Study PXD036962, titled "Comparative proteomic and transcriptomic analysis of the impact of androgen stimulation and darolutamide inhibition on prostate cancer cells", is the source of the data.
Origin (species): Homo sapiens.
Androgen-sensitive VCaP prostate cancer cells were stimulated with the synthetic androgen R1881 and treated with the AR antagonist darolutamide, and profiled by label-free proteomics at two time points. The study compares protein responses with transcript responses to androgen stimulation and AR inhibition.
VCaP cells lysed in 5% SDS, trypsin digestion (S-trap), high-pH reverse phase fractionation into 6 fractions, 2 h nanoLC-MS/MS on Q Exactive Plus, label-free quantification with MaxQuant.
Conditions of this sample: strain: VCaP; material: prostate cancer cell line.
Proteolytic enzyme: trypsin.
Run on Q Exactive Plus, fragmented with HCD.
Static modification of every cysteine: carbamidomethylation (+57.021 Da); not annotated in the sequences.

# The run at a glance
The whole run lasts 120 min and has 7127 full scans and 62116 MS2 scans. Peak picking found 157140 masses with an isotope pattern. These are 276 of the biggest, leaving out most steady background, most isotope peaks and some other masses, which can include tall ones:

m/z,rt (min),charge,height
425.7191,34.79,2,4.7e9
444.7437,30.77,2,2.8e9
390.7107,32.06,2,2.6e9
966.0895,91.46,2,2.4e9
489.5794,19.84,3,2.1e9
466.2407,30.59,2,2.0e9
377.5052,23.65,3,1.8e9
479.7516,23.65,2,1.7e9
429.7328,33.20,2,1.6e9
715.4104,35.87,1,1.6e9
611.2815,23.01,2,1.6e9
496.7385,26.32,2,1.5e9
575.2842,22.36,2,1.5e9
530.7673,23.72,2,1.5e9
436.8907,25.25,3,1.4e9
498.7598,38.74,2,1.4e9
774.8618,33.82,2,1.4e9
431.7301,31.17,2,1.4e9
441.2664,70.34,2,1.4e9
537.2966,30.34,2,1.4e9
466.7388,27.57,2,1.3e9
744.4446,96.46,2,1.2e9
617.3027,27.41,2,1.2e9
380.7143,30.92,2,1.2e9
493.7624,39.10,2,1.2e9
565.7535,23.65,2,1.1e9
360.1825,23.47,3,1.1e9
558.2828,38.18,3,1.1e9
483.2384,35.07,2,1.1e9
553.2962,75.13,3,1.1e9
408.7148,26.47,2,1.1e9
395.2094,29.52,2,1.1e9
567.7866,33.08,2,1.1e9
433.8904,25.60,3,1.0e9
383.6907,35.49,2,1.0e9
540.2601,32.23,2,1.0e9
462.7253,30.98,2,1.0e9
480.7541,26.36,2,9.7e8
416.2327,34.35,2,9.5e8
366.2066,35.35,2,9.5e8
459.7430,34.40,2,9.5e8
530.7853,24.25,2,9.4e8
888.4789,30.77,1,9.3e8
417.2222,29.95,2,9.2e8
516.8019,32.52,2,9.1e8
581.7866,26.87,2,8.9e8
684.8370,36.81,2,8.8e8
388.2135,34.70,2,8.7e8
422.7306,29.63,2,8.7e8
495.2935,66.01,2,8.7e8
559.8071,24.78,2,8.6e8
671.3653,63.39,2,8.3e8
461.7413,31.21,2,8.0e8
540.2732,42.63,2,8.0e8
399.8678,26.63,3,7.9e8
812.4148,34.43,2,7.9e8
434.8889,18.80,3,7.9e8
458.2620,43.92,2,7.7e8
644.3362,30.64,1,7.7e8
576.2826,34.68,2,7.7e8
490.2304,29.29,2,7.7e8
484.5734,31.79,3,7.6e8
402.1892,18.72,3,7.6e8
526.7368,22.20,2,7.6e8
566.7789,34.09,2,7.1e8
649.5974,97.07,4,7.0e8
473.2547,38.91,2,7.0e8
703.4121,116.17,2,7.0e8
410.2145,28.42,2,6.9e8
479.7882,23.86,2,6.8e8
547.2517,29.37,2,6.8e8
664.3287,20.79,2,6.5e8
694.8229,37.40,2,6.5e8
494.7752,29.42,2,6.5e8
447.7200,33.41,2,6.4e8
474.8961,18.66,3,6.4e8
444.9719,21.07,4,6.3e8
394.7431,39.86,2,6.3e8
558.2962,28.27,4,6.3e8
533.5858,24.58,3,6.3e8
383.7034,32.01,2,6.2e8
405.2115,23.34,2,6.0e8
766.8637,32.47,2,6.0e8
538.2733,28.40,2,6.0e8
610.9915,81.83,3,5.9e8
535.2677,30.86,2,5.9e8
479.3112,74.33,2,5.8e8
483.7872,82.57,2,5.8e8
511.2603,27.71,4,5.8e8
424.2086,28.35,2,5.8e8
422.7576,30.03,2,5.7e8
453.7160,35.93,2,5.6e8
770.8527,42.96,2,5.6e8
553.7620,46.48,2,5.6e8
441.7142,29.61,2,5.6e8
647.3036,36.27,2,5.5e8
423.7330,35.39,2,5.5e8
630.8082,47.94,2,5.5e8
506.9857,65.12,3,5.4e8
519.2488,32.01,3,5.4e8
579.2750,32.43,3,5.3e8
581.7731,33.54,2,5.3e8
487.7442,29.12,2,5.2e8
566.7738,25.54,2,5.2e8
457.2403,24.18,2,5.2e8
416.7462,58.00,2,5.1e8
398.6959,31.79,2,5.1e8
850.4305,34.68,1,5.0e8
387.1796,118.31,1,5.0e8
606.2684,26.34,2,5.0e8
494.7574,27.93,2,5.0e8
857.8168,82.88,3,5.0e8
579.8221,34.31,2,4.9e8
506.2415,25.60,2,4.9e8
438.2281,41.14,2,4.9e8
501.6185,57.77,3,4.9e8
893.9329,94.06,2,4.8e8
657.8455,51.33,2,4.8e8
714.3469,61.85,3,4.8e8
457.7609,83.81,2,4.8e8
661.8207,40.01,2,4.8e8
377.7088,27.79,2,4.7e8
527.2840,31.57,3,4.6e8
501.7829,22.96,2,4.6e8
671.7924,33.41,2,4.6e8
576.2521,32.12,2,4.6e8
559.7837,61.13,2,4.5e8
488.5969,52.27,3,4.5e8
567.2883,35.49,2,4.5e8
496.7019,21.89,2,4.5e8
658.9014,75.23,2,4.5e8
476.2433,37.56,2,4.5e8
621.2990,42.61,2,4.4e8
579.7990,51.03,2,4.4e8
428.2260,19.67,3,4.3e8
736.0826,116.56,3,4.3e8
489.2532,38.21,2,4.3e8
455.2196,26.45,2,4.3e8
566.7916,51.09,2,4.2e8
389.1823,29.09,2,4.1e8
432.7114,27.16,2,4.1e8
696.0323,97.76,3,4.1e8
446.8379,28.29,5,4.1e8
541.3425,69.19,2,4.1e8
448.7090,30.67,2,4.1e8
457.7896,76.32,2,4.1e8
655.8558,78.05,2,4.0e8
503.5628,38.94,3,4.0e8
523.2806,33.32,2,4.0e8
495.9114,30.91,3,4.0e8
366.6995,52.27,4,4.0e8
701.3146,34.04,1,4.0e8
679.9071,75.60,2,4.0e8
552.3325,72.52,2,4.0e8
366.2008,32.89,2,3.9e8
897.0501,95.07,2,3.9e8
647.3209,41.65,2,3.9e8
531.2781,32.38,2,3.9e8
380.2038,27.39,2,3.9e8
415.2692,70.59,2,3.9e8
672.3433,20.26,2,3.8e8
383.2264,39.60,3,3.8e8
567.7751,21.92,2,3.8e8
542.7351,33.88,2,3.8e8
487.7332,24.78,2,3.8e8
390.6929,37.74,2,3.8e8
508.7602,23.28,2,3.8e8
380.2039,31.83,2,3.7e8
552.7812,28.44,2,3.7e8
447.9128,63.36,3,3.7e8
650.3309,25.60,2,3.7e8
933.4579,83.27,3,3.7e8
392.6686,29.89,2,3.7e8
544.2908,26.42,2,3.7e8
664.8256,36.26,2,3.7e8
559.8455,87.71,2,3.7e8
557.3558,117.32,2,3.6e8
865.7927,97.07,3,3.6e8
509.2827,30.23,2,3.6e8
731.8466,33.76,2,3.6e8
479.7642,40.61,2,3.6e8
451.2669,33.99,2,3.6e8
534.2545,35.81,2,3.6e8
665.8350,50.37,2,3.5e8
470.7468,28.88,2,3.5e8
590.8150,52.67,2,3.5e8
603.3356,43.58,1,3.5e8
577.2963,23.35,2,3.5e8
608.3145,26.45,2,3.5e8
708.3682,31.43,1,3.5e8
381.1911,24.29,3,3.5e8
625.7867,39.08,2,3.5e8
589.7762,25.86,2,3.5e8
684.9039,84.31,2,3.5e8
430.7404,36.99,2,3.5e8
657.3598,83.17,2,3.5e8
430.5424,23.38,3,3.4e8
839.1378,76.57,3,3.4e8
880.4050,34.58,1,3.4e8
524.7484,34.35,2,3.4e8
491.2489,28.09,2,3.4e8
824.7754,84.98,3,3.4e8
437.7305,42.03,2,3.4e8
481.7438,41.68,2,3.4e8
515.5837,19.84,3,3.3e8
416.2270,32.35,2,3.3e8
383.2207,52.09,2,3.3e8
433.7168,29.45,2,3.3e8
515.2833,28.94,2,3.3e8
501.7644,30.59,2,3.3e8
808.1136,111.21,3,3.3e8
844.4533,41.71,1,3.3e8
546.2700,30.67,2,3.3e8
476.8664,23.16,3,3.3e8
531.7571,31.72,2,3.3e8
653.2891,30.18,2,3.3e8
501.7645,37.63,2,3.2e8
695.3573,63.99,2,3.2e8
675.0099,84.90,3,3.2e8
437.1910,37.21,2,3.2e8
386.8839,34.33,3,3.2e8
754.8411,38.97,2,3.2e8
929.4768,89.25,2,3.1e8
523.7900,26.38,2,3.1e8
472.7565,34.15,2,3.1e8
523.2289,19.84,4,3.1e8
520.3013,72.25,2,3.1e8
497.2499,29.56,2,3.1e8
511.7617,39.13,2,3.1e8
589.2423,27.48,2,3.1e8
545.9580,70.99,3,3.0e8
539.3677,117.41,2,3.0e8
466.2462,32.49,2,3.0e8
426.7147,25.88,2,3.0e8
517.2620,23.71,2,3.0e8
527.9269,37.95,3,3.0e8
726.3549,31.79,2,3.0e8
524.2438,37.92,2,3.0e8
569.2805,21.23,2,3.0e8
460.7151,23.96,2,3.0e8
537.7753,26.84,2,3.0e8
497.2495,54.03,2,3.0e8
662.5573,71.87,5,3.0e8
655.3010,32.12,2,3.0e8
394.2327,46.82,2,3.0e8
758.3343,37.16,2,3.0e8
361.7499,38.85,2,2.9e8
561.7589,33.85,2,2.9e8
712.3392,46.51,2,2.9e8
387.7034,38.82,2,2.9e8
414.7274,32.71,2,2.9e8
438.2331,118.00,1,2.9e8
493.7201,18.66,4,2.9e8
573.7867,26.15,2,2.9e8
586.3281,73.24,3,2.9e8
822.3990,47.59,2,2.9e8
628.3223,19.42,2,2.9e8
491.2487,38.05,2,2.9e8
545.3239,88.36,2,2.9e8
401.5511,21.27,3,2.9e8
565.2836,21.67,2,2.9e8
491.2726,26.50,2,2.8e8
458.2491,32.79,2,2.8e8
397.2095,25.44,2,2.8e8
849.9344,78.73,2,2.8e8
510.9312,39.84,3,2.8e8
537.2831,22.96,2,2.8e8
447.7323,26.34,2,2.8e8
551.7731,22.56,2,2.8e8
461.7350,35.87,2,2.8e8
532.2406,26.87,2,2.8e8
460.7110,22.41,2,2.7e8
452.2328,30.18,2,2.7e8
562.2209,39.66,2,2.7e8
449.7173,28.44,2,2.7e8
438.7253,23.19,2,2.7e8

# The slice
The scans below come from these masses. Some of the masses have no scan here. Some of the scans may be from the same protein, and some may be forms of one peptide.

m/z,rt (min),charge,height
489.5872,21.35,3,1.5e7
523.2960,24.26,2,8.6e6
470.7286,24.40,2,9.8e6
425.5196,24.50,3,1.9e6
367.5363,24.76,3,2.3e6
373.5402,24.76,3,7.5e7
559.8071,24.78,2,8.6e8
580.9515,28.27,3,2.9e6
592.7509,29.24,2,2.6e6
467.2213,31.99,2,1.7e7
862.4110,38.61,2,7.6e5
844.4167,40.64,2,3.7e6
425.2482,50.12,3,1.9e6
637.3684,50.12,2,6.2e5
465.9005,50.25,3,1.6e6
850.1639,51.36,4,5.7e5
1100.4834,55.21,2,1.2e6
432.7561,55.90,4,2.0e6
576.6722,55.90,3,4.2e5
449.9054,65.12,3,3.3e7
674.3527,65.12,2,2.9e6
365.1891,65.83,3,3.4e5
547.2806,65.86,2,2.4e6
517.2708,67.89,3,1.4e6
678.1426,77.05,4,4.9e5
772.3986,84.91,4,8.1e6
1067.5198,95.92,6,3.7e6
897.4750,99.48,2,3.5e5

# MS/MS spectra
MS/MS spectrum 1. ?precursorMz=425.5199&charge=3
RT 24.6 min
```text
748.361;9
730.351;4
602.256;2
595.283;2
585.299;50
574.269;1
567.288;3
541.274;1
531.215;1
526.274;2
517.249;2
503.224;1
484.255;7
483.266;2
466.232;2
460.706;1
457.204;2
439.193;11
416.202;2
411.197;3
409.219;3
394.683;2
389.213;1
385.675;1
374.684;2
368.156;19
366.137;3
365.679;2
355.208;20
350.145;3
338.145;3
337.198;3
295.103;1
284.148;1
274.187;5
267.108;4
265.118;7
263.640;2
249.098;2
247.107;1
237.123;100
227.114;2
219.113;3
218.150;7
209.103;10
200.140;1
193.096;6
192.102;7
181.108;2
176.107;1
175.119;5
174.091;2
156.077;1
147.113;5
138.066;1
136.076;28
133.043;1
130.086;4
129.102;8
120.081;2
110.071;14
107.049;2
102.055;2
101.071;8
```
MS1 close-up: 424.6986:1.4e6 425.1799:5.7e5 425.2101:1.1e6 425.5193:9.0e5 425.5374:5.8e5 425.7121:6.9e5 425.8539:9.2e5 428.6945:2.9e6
Peptide call: CGSSEDLHDVR [90%]
Explained peaks: y1 = 175.119, y2 = 274.187, y3 = 389.213, y4 = 526.274, y4 2+ = 263.640, a1 = 133.043, imm E = 102.055, imm H = 110.071

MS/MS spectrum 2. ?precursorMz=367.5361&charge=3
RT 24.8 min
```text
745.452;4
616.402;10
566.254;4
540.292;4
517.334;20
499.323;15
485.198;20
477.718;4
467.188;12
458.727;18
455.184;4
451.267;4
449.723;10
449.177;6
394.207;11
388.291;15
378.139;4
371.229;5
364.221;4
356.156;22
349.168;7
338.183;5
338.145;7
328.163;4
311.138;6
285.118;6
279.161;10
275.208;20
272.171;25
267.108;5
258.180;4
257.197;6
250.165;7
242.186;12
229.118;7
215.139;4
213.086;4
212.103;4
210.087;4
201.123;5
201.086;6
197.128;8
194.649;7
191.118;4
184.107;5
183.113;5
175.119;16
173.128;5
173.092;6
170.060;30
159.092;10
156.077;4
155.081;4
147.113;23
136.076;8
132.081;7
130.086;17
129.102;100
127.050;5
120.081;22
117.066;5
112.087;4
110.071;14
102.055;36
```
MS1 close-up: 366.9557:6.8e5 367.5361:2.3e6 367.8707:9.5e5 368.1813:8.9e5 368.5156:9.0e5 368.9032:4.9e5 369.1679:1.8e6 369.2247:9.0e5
Peptide call: GS[Dehydrated]GTAEVELKK [65%] / GSGT[Dehydrated]AEVELKK [20%] / something else [15%]
Explained peaks, assuming the first: y1 = 147.113, y2 = 275.208, y3 = 388.291, y3 2+ = 194.649, y4 = 517.334, y5 = 616.402, y6 = 745.452, b2 = 127.050, b4 = 285.118, b5 = 356.156, b6 = 485.198, y1-H2O = 129.102, y1-NH3 = 130.086, y2-H2O = 257.197, y2-NH3 = 258.180, y4-H2O = 499.323, y4-H2O 2+ = 250.165, y6-H2O 2+ = 364.221, b4-H2O = 267.108, b5-H2O = 338.145, b6-H2O = 467.188, b7-H2O = 566.254, a3 = 156.077, a5 = 328.163, internal ELK = 371.229, imm E = 102.055

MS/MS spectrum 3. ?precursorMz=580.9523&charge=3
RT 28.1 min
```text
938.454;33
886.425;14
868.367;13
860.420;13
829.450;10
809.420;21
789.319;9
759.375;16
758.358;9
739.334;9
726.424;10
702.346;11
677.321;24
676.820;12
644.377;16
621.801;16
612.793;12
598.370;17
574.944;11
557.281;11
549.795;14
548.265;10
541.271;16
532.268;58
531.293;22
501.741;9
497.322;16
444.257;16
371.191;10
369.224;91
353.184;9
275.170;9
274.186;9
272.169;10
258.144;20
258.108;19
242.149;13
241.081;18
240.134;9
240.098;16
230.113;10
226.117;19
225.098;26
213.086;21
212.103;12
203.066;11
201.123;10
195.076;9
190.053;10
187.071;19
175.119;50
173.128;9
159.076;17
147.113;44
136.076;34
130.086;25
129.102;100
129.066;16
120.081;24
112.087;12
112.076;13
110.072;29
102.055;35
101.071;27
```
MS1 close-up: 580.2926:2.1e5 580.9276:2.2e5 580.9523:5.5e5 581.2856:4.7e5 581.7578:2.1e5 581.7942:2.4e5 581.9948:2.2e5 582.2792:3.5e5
Peptide call: QELQEEEEQTKPPR [99%]
Explained peaks: y1 = 175.119, y2 = 272.169, y3 = 369.224, y4 = 497.322, y5 = 598.370, y6 = 726.424, y9 2+ = 557.281, y10 2+ = 621.801, b2 = 258.108, b3 = 371.191, y10-H2O 2+ = 612.793, y11-H2O 2+ = 676.820, y11-NH3 2+ = 677.321, b2-H2O = 240.098, b2-NH3 = 241.081, b3-H2O = 353.184, b6-H2O = 739.334, b7-H2O = 868.367, a1 = 101.071, a2 = 230.113, p-H2O 3+ = 574.944, imm E = 102.055, imm R-NH3 = 112.087

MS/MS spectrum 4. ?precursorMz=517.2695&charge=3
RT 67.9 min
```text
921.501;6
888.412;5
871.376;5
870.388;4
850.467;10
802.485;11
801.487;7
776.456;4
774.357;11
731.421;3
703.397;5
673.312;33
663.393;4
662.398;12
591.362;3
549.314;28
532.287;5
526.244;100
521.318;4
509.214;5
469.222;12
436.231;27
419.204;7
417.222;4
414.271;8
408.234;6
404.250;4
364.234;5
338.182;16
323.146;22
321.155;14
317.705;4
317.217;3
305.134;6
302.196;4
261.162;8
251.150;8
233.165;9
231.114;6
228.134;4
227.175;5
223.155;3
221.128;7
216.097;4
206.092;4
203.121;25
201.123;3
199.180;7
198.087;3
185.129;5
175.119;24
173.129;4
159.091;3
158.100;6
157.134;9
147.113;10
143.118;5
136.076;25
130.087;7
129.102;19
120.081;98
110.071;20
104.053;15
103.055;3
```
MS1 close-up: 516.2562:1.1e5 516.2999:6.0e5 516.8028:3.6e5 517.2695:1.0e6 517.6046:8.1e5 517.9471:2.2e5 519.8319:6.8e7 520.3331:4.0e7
Peptide call: ANHLLLNTFGMYR [99%]
Explained peaks: y1 = 175.119, y2 = 338.182, y3 = 469.222, y4 = 526.244, y5 = 673.312, y6 = 774.357, b3 = 323.146, b4 = 436.231, b5 = 549.314, b6 = 662.398, y2-NH3 = 321.155, y4-NH3 = 509.214, y7-H2O = 870.388, y7-NH3 = 871.376, b3-H2O = 305.134, b4-NH3 = 419.204, b5-NH3 = 532.287, a4 = 408.234, a5 = 521.318, internal NT-H2O = 198.087, internal LL-CO = 199.180, internal NT = 216.097, internal HL-CO = 223.155, internal LL = 227.175, internal LN = 228.134, internal HL = 251.150, internal HLL = 364.234, imm M = 104.053, imm H = 110.071, imm F = 120.081, imm Y = 136.076

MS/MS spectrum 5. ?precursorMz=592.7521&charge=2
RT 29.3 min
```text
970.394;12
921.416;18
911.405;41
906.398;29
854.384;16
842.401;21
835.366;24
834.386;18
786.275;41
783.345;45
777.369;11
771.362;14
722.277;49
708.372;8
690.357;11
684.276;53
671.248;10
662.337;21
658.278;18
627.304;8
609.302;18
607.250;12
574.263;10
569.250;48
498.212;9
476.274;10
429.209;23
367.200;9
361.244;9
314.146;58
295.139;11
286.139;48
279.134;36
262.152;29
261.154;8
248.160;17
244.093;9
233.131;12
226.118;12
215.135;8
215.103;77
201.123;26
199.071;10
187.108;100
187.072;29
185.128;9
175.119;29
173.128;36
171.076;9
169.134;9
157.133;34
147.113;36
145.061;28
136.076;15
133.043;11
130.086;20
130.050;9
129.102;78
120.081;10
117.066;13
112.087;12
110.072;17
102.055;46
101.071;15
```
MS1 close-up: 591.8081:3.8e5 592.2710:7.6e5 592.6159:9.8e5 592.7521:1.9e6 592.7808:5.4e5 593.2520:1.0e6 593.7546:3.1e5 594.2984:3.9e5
Peptide call: SGEGAVDACYR [90%]
Explained peaks: y1 = 175.119, y3 = 498.212, y4 = 569.250, y5 = 684.276, y6 = 783.345, y7 = 854.384, y8 = 911.405, b2 = 145.061, a2 = 117.066, imm E = 102.055, imm R-NH3 = 112.087, imm C(cam) = 133.043, imm Y = 136.076

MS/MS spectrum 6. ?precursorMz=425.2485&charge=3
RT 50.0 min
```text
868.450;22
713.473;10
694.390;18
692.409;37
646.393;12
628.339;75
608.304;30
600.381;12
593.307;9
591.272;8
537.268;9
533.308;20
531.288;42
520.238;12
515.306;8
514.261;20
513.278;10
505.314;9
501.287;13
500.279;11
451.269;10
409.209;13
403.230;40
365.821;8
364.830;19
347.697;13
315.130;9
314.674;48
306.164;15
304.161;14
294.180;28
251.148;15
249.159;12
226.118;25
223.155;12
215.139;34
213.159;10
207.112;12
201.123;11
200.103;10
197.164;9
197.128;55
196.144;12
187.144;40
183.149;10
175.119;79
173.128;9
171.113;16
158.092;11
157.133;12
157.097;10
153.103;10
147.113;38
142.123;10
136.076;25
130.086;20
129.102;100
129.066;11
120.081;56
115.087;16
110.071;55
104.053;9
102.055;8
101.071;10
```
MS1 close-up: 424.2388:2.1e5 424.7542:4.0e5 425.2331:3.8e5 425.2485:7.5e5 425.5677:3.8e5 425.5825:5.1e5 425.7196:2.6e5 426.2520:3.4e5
Peptide call: KVFASLPQVER [99%]
Explained peaks: y1 = 175.119, y2 = 304.161, y3 = 403.230, y4 = 531.288, y5 = 628.339, y5 2+ = 314.674, b5 = 533.308, b6 = 646.393, y1-NH3 = 158.092, y4-H2O = 513.278, y4-NH3 = 514.261, y5-NH3 2+ = 306.164, a5 = 505.314, imm Q = 101.071, imm E = 102.055, imm F = 120.081

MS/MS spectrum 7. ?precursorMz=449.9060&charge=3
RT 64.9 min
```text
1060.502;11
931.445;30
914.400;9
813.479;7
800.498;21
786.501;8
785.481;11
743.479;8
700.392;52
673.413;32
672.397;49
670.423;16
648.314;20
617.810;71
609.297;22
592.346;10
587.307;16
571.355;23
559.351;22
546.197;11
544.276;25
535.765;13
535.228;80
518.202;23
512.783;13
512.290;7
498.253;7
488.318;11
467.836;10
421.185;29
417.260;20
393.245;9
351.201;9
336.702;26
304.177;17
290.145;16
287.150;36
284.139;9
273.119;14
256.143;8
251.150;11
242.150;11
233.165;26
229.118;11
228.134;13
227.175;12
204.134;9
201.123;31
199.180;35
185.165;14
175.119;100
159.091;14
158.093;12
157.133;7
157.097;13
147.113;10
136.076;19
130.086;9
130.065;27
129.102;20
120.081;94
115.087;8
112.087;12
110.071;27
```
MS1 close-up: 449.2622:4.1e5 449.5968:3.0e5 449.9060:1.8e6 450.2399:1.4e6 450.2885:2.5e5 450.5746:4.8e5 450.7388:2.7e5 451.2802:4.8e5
Peptide call: LFRPWLNMDR [99%]
Explained peaks: y1 = 175.119, y2 = 290.145, y3 = 421.185, y4 = 535.228, y5 = 648.314, y7 = 931.445, y8 2+ = 544.276, y9 2+ = 617.810, b3 = 417.260, b5 = 700.392, b6 = 813.479, y1-NH3 = 158.093, y2-NH3 = 273.119, y4-NH3 = 518.202, y8-NH3 2+ = 535.765, y9-NH3 2+ = 609.297, a2 = 233.165, a5 = 672.397, a6 = 785.481, internal LN = 228.134, internal PW-CO = 256.143, internal PW = 284.139, internal FR = 304.177, internal FRPW = 587.307, imm R-NH3 = 112.087, imm F = 120.081, imm W = 159.091

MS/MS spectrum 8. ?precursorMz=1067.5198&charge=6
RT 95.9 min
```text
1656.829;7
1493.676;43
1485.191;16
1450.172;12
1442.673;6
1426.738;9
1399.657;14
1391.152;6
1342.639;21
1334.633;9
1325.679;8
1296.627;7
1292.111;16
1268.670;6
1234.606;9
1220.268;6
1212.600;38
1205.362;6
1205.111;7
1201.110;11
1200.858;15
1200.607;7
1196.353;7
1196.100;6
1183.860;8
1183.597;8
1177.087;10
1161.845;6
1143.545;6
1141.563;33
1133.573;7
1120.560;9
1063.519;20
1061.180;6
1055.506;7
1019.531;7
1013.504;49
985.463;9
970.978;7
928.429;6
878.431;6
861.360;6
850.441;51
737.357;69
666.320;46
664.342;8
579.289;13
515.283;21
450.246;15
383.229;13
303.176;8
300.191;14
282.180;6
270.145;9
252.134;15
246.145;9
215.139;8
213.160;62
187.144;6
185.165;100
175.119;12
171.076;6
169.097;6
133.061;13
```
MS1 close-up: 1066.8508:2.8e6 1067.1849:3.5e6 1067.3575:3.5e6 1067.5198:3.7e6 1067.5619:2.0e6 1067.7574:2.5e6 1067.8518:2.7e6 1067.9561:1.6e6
Peptide call: no reliable match

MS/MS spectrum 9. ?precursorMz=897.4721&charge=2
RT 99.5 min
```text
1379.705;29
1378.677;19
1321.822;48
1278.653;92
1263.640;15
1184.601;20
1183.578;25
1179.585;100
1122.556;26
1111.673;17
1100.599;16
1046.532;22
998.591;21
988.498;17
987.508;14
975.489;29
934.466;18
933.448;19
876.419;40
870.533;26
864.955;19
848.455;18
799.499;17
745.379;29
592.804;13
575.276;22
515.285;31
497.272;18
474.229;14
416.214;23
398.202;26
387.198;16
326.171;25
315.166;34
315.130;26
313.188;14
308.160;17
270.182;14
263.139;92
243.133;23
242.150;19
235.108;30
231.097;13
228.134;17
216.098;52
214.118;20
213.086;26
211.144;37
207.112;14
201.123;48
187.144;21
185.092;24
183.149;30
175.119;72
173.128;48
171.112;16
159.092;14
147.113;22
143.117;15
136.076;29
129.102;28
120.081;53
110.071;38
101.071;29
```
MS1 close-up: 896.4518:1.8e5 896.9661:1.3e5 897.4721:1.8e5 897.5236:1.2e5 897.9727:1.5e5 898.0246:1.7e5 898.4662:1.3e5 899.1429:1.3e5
Peptide call: TVTNVVGFVMGLTSPDR at M+1 [98%]
Explained peaks: y1 = 175.119, y3 = 387.198, y4 = 474.229, y5 = 575.276, y7 = 745.379, y8 = 876.419, y9 = 975.489, y10 = 1122.556, y11 = 1179.585, y12 = 1278.653, b2 = 201.123, b4 = 416.214, b5 = 515.285, b4-H2O = 398.202, b5-H2O = 497.272, a2 = 173.128, internal NVV = 313.188, internal VTN = 315.166, imm F = 120.081

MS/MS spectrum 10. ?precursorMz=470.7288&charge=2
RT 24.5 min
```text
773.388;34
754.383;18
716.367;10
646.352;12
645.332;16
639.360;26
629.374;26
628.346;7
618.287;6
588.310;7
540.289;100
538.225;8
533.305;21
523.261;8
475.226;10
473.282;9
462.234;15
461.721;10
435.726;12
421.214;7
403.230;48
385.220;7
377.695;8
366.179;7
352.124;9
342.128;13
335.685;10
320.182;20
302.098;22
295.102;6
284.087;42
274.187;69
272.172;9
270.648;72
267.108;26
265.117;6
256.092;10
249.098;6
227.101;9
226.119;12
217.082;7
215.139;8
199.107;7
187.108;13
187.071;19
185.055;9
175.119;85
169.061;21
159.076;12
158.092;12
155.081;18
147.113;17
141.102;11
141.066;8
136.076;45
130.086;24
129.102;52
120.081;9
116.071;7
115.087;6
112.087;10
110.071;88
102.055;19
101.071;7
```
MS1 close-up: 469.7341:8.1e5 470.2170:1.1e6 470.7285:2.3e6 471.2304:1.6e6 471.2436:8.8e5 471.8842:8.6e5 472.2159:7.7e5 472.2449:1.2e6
Peptide call: [Formyl]-ASDVHEVR [90%]
Explained peaks: y1 = 175.119, y2 = 274.187, y3 = 403.230, y4 = 540.289, y4 2+ = 270.648, y5 = 639.360, y5 2+ = 320.182, y6 = 754.383, y6 2+ = 377.695, y7 2+ = 421.214, b2 = 187.071, b3 = 302.098, b5 = 538.225, y1-NH3 = 158.092, y3-H2O = 385.220, y4-NH3 = 523.261, b2-H2O = 169.061, b3-H2O = 284.087, a2 = 159.076, p-H2O 2+ = 461.721, internal HE-H2O = 249.098, internal HE = 267.108, internal VHE = 366.179, imm E = 102.055, imm H = 110.071, imm R-NH3 = 112.087

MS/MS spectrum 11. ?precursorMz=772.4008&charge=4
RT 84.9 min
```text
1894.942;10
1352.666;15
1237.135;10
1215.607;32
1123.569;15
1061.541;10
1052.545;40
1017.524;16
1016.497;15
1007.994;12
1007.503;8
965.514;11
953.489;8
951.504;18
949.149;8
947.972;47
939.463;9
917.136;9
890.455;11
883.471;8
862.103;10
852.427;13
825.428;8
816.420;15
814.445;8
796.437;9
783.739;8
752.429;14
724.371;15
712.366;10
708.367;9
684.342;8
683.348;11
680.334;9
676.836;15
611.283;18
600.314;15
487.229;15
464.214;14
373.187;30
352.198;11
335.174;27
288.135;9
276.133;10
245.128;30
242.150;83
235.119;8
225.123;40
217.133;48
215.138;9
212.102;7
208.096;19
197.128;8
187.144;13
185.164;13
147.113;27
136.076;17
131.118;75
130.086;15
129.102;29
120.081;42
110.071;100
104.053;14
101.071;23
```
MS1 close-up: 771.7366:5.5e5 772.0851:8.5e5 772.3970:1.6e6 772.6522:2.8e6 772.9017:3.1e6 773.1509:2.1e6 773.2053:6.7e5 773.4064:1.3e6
Peptide call: IQPFQNLTLHPASSSLHYSLQLFEGMK [99%]
Explained peaks: y1 = 147.113, y3 = 335.174, y4 = 464.214, y5 = 611.283, y6 = 724.371, y7 = 852.427, y8 = 965.514, y9 = 1052.545, y10 = 1215.607, y11 = 1352.666, y11 2+ = 676.836, y17 = 1894.942, y17 2+ = 947.972, y18 2+ = 1016.497, y20 2+ = 1123.569, y22 2+ = 1237.135, y25 3+ = 949.149, b2 = 242.150, b19 2+ = 1061.541, y1-H2O = 129.102, y1-NH3 = 130.086, y17-NH3 2+ = 939.463, y18-H2O 2+ = 1007.503, y18-NH3 2+ = 1007.994, b2-NH3 = 225.123, internal LT-CO = 187.144, internal LT-H2O = 197.128, internal LT = 215.138, internal PF-CO = 217.133, internal HP = 235.119, internal PF = 245.128, internal FQ = 276.133, internal TLH = 352.198, internal QPF = 373.187, internal PFQN = 487.229, internal PFQNL = 600.314, imm Q = 101.071, imm M = 104.053, imm H = 110.071, imm F = 120.081, imm Y = 136.076

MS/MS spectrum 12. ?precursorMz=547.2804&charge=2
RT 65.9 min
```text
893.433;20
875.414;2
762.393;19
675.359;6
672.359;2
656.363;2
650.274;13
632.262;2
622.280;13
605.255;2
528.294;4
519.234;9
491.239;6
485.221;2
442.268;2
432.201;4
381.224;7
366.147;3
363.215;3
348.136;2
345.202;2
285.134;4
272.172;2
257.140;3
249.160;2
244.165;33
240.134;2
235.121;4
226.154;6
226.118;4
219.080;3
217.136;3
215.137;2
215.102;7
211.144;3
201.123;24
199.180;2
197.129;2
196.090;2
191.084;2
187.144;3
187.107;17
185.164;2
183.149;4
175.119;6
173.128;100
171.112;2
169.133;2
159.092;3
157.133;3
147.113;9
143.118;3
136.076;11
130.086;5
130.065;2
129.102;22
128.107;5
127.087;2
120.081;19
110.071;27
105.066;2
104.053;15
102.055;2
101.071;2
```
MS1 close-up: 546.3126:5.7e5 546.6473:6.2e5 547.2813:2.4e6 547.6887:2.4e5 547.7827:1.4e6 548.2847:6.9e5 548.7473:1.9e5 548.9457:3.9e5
Peptide call: SIMSFFHPK [99%]
Explained peaks: y1 = 147.113, y2 = 244.165, y3 = 381.224, y4 = 528.294, y5 = 675.359, y6 = 762.393, y7 = 893.433, b2 = 201.123, y1-H2O = 129.102, y1-NH3 = 130.086, y2-H2O = 226.154, y3-H2O = 363.215, y7-H2O = 875.414, a2 = 173.128, internal MS-CO = 191.084, internal MS = 219.080, internal HP = 235.121, internal FH-CO = 257.140, internal FH = 285.134, internal MSF-H2O = 348.136, internal MSF = 366.147, internal FFH = 432.201, internal SFFH = 519.234, imm M = 104.053, imm H = 110.071, imm F = 120.081

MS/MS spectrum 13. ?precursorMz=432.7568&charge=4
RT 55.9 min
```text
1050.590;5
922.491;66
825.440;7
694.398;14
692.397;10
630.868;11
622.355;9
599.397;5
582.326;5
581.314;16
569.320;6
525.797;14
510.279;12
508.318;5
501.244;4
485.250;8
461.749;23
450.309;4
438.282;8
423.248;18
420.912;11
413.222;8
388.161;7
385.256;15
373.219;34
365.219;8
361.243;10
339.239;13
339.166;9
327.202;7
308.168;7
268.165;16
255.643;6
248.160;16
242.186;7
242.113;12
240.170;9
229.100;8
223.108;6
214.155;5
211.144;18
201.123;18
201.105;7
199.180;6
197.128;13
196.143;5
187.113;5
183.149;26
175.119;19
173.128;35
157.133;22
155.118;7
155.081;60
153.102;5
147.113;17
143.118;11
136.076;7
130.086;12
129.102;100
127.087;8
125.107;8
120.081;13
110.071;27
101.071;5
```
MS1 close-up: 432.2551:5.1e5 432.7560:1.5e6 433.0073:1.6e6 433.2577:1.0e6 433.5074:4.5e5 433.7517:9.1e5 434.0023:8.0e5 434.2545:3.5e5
Peptide call: LSPGIPLKPMLAHPTR [99%]
Explained peaks: y1 = 175.119, y3 = 373.219, y3 2+ = 187.113, y4 = 510.279, y4 2+ = 255.643, y5 = 581.314, y6 = 694.398, y7 = 825.440, y7 2+ = 413.222, y8 = 922.491, y8 2+ = 461.749, y8 3+ = 308.168, y9 = 1050.590, y9 2+ = 525.797, y11 2+ = 630.868, y11 3+ = 420.912, b2 = 201.123, y11-NH3 2+ = 622.355, a2 = 173.128, internal SPG = 242.113, internal PGI = 268.165, internal PLK = 339.239, internal PGIP = 365.219, imm H = 110.071

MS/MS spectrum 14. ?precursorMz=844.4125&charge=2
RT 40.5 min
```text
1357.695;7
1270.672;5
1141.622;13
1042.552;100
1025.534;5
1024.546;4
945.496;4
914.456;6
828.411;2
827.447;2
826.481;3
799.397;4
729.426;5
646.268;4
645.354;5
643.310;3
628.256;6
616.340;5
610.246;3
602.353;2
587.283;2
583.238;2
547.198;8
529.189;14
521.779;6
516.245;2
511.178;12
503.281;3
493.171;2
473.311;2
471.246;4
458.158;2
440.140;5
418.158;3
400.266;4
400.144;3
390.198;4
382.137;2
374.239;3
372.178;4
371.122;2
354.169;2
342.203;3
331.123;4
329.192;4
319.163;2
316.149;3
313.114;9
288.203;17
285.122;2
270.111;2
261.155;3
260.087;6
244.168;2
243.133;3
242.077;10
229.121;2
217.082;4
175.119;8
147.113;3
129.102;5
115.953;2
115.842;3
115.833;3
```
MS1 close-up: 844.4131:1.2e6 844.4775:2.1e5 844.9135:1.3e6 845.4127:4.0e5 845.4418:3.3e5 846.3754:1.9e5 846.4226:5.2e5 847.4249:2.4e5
Peptide call: DGSASEVPSELSERPK [99%]
Explained peaks: y1 = 147.113, y2 = 244.168, y3 = 400.266, y5 = 616.340, y6 = 729.426, y8 = 945.496, y9 = 1042.552, y9 2+ = 521.779, y10 = 1141.622, y11 = 1270.672, y12 = 1357.695, b3 = 260.087, b4 = 331.123, b5 = 418.158, b6 = 547.198, b7 = 646.268, y1-H2O = 129.102, y9-H2O = 1024.546, y9-NH3 = 1025.534, b3-H2O = 242.077, b4-H2O = 313.114, b5-H2O = 400.144, b6-H2O = 529.189, b7-H2O = 628.256, internal SE = 217.082, internal EL = 243.133, internal SEV = 316.149

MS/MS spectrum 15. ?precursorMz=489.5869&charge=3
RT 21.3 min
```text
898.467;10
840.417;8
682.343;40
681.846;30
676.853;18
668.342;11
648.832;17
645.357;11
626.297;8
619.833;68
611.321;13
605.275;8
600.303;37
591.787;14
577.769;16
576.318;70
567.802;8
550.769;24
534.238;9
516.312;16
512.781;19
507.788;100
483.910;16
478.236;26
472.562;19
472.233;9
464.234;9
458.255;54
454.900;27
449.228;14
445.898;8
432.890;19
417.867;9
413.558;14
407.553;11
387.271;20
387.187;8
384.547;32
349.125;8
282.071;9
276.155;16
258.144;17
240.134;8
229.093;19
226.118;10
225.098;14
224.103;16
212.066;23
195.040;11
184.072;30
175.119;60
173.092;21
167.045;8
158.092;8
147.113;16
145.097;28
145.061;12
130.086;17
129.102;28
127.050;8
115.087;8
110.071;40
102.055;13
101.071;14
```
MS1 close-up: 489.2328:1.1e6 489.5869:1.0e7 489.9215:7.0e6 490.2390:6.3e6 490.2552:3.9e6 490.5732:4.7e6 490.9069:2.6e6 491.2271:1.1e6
Peptide call: NNSHVNREEVIR [99%]
Explained peaks: y1 = 175.119, y3 = 387.271, y4 = 516.312, y5 = 645.357, y7 2+ = 458.255, y8 2+ = 507.788, y9 2+ = 576.318, y9 3+ = 384.547, y10 2+ = 619.833, y10 3+ = 413.558, y11 2+ = 676.853, b2 = 229.093, y1-NH3 = 158.092, y7-NH3 = 898.467, y9-NH3 2+ = 567.802, y10-NH3 2+ = 611.321, y11-NH3 2+ = 668.342, b2-NH3 = 212.066, b5-H2O = 534.238, p-NH3 3+ = 483.910, internal SH = 225.098, imm E = 102.055, imm H = 110.071

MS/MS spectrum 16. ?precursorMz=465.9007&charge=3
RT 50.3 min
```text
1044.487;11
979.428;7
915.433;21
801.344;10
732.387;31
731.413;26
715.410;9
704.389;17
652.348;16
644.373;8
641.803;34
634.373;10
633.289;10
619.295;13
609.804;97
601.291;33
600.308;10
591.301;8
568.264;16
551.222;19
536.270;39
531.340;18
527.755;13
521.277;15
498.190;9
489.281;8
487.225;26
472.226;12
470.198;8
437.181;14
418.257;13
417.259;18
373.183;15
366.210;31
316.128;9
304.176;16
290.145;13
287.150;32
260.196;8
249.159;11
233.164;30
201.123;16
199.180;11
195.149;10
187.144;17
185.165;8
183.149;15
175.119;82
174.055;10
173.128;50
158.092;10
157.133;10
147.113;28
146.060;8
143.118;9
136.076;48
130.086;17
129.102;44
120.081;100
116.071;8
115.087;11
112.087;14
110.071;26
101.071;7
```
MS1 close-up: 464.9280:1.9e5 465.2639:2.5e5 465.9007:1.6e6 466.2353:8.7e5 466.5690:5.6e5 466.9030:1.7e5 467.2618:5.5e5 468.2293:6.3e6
Against scan 7, the neutral mass is about 47.98 Da heavier. The peaks in common include scan 7's b3, y1 and y2. Moved by the same mass, divided by the ion's charge: scan 7's y7 to 979.428, y8 2+ to 568.264, y9 2+ to 641.803.
Peptide call: LFRPW[Dioxidation]LNM[Oxidation]DR [90%]
Explained peaks: y1 = 175.119, y2 = 290.145, y3 = 437.181, y4 = 551.222, y7 = 979.428, y8 2+ = 568.264, y9 2+ = 641.803, b3 = 417.259, b5 = 732.387, y1-NH3 = 158.092, y3-CH4SO = 373.183, y4-CH4SO = 487.225, y5-CH4SO = 600.308, y7-CH4SO = 915.433, y8-CH4SO 2+ = 536.270, y9-CH4SO 2+ = 609.804, y9-NH3 2+ = 633.289, a2 = 233.164, a5 = 704.389, internal RPW[Dioxidation] = 472.226, internal FRPW[Dioxidation] = 619.295, imm R-NH3 = 112.087, imm F = 120.081

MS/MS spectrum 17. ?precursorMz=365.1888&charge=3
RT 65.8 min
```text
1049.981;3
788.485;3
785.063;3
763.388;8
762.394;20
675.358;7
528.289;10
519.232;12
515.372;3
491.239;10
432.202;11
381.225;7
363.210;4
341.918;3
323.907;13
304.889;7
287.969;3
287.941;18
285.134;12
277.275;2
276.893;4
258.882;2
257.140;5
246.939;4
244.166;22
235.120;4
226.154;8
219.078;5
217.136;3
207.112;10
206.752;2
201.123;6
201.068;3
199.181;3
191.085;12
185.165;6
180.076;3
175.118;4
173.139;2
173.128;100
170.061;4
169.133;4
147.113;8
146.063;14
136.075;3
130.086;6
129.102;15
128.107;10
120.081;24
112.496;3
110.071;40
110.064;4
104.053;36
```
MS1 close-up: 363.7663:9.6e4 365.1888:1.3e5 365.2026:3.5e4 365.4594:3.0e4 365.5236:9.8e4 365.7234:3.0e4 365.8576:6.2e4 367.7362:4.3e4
Same neutral mass as scan 12, at another charge and at about the same time. Recurring here: scan 12's b2, y1, y2, y3, y4, y5 and y6.
Peptide call: SIMSFFHPK [99%]
Explained peaks: y1 = 147.113, y2 = 244.166, y3 = 381.225, y4 = 528.289, y5 = 675.358, y6 = 762.394, b2 = 201.123, y1-H2O = 129.102, y1-NH3 = 130.086, y2-H2O = 226.154, a2 = 173.128, internal MS-CO = 191.085, internal MS-H2O = 201.068, internal MS = 219.078, internal HP = 235.120, internal FH-CO = 257.140, internal FH = 285.134, internal FFH = 432.202, internal SFFH = 519.232, imm M = 104.053, imm H = 110.071, imm F = 120.081

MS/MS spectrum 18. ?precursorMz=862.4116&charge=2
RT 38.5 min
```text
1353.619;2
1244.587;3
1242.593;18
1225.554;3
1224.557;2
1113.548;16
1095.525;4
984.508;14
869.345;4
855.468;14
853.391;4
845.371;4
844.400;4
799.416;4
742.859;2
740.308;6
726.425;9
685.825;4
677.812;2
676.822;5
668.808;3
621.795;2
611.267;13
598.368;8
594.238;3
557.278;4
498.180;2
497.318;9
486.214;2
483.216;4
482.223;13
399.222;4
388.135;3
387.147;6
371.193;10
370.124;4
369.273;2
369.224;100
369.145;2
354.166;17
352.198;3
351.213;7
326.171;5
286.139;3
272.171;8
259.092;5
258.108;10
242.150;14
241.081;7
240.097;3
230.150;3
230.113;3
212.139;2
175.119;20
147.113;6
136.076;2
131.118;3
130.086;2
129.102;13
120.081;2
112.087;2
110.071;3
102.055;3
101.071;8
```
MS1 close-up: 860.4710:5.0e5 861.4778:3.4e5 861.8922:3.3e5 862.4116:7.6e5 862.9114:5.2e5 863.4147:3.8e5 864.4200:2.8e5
Relative to scan 3, the neutral mass is about 17.03 Da lighter. The peaks in common include that scan's y1, y2, y3, y4, y5, y6, y9 2+ and y10 2+. Moved by the same mass: that scan's b2 to 241.081, b3 to 354.166.
Peptide call: [Gln->pyro-Glu]-QELQEEEEQTKPPR [99%]
Explained peaks: y1 = 175.119, y2 = 272.171, y3 = 369.224, y4 = 497.318, y5 = 598.368, y6 = 726.425, y7 = 855.468, y8 = 984.508, y9 = 1113.548, y9 2+ = 557.278, y10 = 1242.593, y10 2+ = 621.795, y11 2+ = 685.825, b2 = 241.081, b3 = 354.166, b4 = 482.223, b5 = 611.267, b6 = 740.308, b7 = 869.345, y3-H2O = 351.213, y3-NH3 = 352.198, y10-NH3 = 1225.554, y11-NH3 = 1353.619, y11-H2O 2+ = 676.822, b5-NH3 = 594.238, a3 = 326.171, internal TK-H2O = 212.139, internal QT = 230.113, internal TK = 230.150, internal QE-H2O = 240.097, internal LQ = 242.150, internal QE = 258.108, internal EE = 259.092, internal EEE-H2O = 370.124, internal ELQ = 371.193, internal QEE = 387.147, internal EEE = 388.135, imm Q = 101.071, imm E = 102.055, imm R-NH3 = 112.087

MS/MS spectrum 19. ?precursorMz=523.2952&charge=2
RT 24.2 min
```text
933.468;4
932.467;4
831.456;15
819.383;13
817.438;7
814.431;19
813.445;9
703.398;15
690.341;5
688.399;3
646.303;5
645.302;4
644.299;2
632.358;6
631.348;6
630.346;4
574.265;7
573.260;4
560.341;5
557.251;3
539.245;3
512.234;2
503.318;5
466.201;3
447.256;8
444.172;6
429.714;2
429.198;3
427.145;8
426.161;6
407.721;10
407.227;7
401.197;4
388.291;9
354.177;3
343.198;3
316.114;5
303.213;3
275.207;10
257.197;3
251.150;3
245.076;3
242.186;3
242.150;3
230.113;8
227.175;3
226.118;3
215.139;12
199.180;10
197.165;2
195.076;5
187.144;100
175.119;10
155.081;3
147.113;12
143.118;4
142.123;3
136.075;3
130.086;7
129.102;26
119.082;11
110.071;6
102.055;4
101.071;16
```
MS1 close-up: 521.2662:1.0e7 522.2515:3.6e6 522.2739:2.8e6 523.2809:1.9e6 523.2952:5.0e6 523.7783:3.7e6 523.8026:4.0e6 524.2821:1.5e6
Peptide call: TIQAEDIKK [90%]
Explained peaks: y1 = 147.113, y2 = 275.207, y3 = 388.291, y4 = 503.318, y5 = 632.358, y6 = 703.398, y7 = 831.456, b2 = 215.139, b3 = 343.198, y1-H2O = 129.102, y1-NH3 = 130.086, y2-H2O = 257.197, y7-H2O = 813.445, y7-NH3 = 814.431, y7-H2O 2+ = 407.227, y7-NH3 2+ = 407.721, a2 = 187.144, internal IQ = 242.150, internal IK = 242.186, internal ED = 245.076, internal AED = 316.114, internal AEDI = 429.198, internal QAED = 444.172, imm Q = 101.071, imm E = 102.055
Probable co-eluting peptide: TQEQISNVK (2+, m/z 523.78): b2 = 230.113, y4 = 447.256, y5 = 560.341, y6 = 688.399, y7 = 817.438

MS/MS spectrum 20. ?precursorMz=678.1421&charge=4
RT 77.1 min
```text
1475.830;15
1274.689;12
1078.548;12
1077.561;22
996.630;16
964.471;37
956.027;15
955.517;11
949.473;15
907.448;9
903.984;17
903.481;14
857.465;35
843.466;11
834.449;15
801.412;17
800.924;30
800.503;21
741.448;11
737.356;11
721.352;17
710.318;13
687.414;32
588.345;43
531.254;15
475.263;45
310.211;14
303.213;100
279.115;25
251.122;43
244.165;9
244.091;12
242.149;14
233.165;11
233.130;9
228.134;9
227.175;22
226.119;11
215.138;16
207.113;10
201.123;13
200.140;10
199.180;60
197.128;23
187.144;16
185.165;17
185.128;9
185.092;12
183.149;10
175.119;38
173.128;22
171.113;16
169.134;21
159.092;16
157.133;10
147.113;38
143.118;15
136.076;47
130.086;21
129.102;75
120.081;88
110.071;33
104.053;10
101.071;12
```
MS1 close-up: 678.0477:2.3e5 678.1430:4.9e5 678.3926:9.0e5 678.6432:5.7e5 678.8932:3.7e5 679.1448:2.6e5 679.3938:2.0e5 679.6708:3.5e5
Peptide call: NELHNLLDKPQLQGIPVLVLGN[Deamidated]KR [98%]
Explained peaks: y1 = 175.119, y2 = 303.213, y4 = 475.263, y4 3+ = 159.092, y5 = 588.345, y6 = 687.414, y7 = 800.503, y9 = 996.630, b2 = 244.091, b6 = 721.352, b7 = 834.449, b8 = 949.473, b9 = 1077.561, b14 2+ = 800.924, b15 2+ = 857.465, b17 2+ = 955.517, internal IPV = 310.211, imm Q = 101.071, imm H = 110.071, b17 2+ isotope = 956.027

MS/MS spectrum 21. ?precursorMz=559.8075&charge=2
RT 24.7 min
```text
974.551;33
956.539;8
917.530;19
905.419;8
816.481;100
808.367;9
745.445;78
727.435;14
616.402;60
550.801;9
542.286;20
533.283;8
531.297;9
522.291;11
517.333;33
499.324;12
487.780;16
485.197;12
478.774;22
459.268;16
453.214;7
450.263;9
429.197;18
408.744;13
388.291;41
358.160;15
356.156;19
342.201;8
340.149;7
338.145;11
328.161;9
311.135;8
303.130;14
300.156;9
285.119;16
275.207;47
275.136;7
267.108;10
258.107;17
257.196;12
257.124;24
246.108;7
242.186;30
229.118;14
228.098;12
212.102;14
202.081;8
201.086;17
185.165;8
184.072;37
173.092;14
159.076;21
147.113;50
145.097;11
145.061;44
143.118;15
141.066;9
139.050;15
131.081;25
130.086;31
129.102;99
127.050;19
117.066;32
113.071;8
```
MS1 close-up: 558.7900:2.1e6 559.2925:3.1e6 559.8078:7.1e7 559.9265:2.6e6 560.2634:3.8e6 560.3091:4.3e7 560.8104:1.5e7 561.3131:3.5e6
Peptide call: GSGTAEVELKK [99%]
Explained peaks: y1 = 147.113, y2 = 275.207, y3 = 388.291, y4 = 517.333, y5 = 616.402, y6 = 745.445, y7 = 816.481, y7 2+ = 408.744, y8 = 917.530, y8 2+ = 459.268, y9 = 974.551, y9 2+ = 487.780, y10 2+ = 531.297, b2 = 145.061, b3 = 202.081, b4 = 303.130, y1-H2O = 129.102, y1-NH3 = 130.086, y2-H2O = 257.196, y4-H2O = 499.324, y6-H2O = 727.435, y8-H2O 2+ = 450.263, y9-H2O = 956.539, y9-H2O 2+ = 478.774, y10-H2O 2+ = 522.291, b2-H2O = 127.050, b3-H2O = 184.072, b4-H2O = 285.119, b5-H2O = 356.156, b6-H2O = 485.197, a2 = 117.066, a4 = 275.136, p-H2O 2+ = 550.801, internal GT-CO = 131.081, internal GT-H2O = 141.066, internal TA-CO = 145.097, internal GT = 159.076, internal TA = 173.092, internal AE = 201.086, internal SGT-H2O = 228.098, internal EV = 229.118, internal LK = 242.186, internal SGT = 246.108, internal AEV = 300.156, internal EVE-H2O = 340.149, internal VEL = 342.201, internal EVE = 358.160, internal AEVE = 429.197

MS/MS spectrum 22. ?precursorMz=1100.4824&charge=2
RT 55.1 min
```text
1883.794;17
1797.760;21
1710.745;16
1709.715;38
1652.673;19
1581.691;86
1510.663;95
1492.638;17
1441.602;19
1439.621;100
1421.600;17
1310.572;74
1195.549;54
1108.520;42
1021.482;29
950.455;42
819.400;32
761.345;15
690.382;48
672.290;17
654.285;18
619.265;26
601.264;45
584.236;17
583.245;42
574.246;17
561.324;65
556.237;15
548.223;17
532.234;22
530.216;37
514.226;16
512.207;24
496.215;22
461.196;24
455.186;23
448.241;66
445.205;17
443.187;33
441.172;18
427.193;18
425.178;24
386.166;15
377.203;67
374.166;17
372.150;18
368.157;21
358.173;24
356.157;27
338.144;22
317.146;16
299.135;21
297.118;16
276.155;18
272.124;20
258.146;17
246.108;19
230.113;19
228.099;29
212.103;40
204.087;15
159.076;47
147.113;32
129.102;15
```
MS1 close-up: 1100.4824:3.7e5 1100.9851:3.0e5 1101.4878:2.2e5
Peptide call: ASASSSGAAAEDSSAMEELATEK [98%]
Explained peaks: y1 = 147.113, y2 = 276.155, y3 = 377.203, y4 = 448.241, y5 = 561.324, y7 = 819.400, y8 = 950.455, y9 = 1021.482, y10 = 1108.520, y11 = 1195.549, y12 = 1310.572, y13 = 1439.621, y14 = 1510.663, y15 = 1581.691, y19 = 1883.794, b2 = 159.076, b3 = 230.113, b4 = 317.146, b7 = 548.223, b8 = 619.265, b10 = 761.345, y1-H2O = 129.102, y2-H2O = 258.146, y13-H2O = 1421.600, y14-H2O = 1492.638, b3-H2O = 212.103, b4-H2O = 299.135, b5-H2O = 386.166, b7-H2O = 530.216, b8-H2O = 601.264, b9-H2O = 672.290, internal SAS-H2O = 228.099, internal SAS = 246.108, internal AAE = 272.124

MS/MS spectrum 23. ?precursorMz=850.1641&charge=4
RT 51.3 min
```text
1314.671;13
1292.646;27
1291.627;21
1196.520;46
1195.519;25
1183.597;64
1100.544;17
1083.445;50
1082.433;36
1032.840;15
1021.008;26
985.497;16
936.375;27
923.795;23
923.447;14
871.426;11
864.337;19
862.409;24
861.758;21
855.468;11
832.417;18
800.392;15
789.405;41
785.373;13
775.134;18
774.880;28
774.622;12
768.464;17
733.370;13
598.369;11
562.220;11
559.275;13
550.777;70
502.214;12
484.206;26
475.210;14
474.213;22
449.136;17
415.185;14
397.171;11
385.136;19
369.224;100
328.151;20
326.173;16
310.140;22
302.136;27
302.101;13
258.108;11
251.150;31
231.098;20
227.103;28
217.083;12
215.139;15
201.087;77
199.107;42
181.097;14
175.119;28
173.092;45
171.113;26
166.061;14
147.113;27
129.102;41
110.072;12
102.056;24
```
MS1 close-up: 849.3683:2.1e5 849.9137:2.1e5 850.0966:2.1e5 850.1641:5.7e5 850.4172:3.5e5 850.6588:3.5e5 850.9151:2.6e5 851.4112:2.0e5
Peptide call: AETPTESVSEPEVATKQELQEEEEQTKPPR at M+1 [90%]
Explained peaks: y1 = 175.119, y3 = 369.224, y5 = 598.369, y7 = 855.468, y16 2+ = 985.497, y17 2+ = 1021.008, y20 2+ = 1183.597, y20 3+ = 789.405, y21 3+ = 832.417, y22 2+ = 1291.627, y24 3+ = 923.447, b2 = 201.087, b3 = 302.136, y12-H2O 2+ = 733.370, y14-NH3 2+ = 862.409, a2 = 173.092, internal ETP-H2O = 310.140, internal PEV = 326.173, internal ETP = 328.151, internal PTES = 415.185, imm E = 102.056

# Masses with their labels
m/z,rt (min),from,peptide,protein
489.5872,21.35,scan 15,NNSHVNREEVIR,THUMPD1
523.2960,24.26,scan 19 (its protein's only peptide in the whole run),TIQAEDIKK,NAALADL2 (rests on one peptide)
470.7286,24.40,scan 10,[Formyl]-ASDVHEVR,PKM
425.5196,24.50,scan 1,CGSSEDLHDVR,a variant or close relative of HDGFL2
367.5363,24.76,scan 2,GS[Dehydrated]GTAEVELKK (site uncertain),PKM
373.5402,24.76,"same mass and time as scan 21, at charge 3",GSGTAEVELKK,PKM
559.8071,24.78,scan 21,GSGTAEVELKK,PKM
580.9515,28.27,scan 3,QELQEEEEQTKPPR,LIG1
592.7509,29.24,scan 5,SGEGAVDACYR,-
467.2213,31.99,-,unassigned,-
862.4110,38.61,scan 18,[Gln->pyro-Glu]-QELQEEEEQTKPPR,LIG1
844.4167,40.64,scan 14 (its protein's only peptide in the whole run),DGSASEVPSELSERPK,SMIM26 (rests on one peptide)
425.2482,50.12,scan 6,KVFASLPQVER,WDR1
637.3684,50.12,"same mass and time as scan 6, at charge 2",KVFASLPQVER,WDR1
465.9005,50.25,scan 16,LFRPW[Dioxidation]LNM[Oxidation]DR,BCAT2
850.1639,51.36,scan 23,AETPTESVSEPEVATKQELQEEEEQTKPPR at M+1,LIG1
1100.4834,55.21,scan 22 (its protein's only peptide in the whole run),ASASSSGAAAEDSSAMEELATEK,SLC9A7 (rests on one peptide)
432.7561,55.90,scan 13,LSPGIPLKPMLAHPTR,LIG1
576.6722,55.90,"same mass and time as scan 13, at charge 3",LSPGIPLKPMLAHPTR,LIG1
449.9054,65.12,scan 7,LFRPWLNMDR,BCAT2
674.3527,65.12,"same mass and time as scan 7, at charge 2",LFRPWLNMDR,BCAT2
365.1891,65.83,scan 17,SIMSFFHPK,LIG1
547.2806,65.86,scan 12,SIMSFFHPK,LIG1
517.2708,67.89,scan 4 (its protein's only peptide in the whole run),ANHLLLNTFGMYR,SLC30A4 (rests on one peptide)
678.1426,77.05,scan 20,NELHNLLDKPQLQGIPVLVLGN[Deamidated]KR,ARL8A (or a close relative)
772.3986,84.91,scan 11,IQPFQNLTLHPASSSLHYSLQLFEGMK,BCAT2
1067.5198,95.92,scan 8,unassigned,-
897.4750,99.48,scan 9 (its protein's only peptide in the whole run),TVTNVVGFVMGLTSPDR at M+1,NAALADL2 (rests on one peptide)

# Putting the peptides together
- Scans 2, 10 and 21: 2 peptides of Pyruvate kinase PKM (PKM, P14618). These scans cover residues 126-136 and 248-255 of its 531 residues.
- Scans 3, 12, 13, 17, 18 and 23: 4 peptides of DNA ligase 1 (LIG1, P18858). These scans cover residues 4-12, 193-222 and 534-549 of its 919 residues.
- Scans 7, 11 and 16: 2 peptides of Branched-chain-amino-acid aminotransferase, mitochondrial (BCAT2, O15382). These scans cover residues 80-106 and 117-126 of its 392 residues.
- Scans 9 and 19: 2 peptides of Inactive N-acetylated-alpha-linked acidic dipeptidase-like protein 2 (NAALADL2, Q58DX5). These scans cover residues 171-179 and 428-444 of its 795 residues.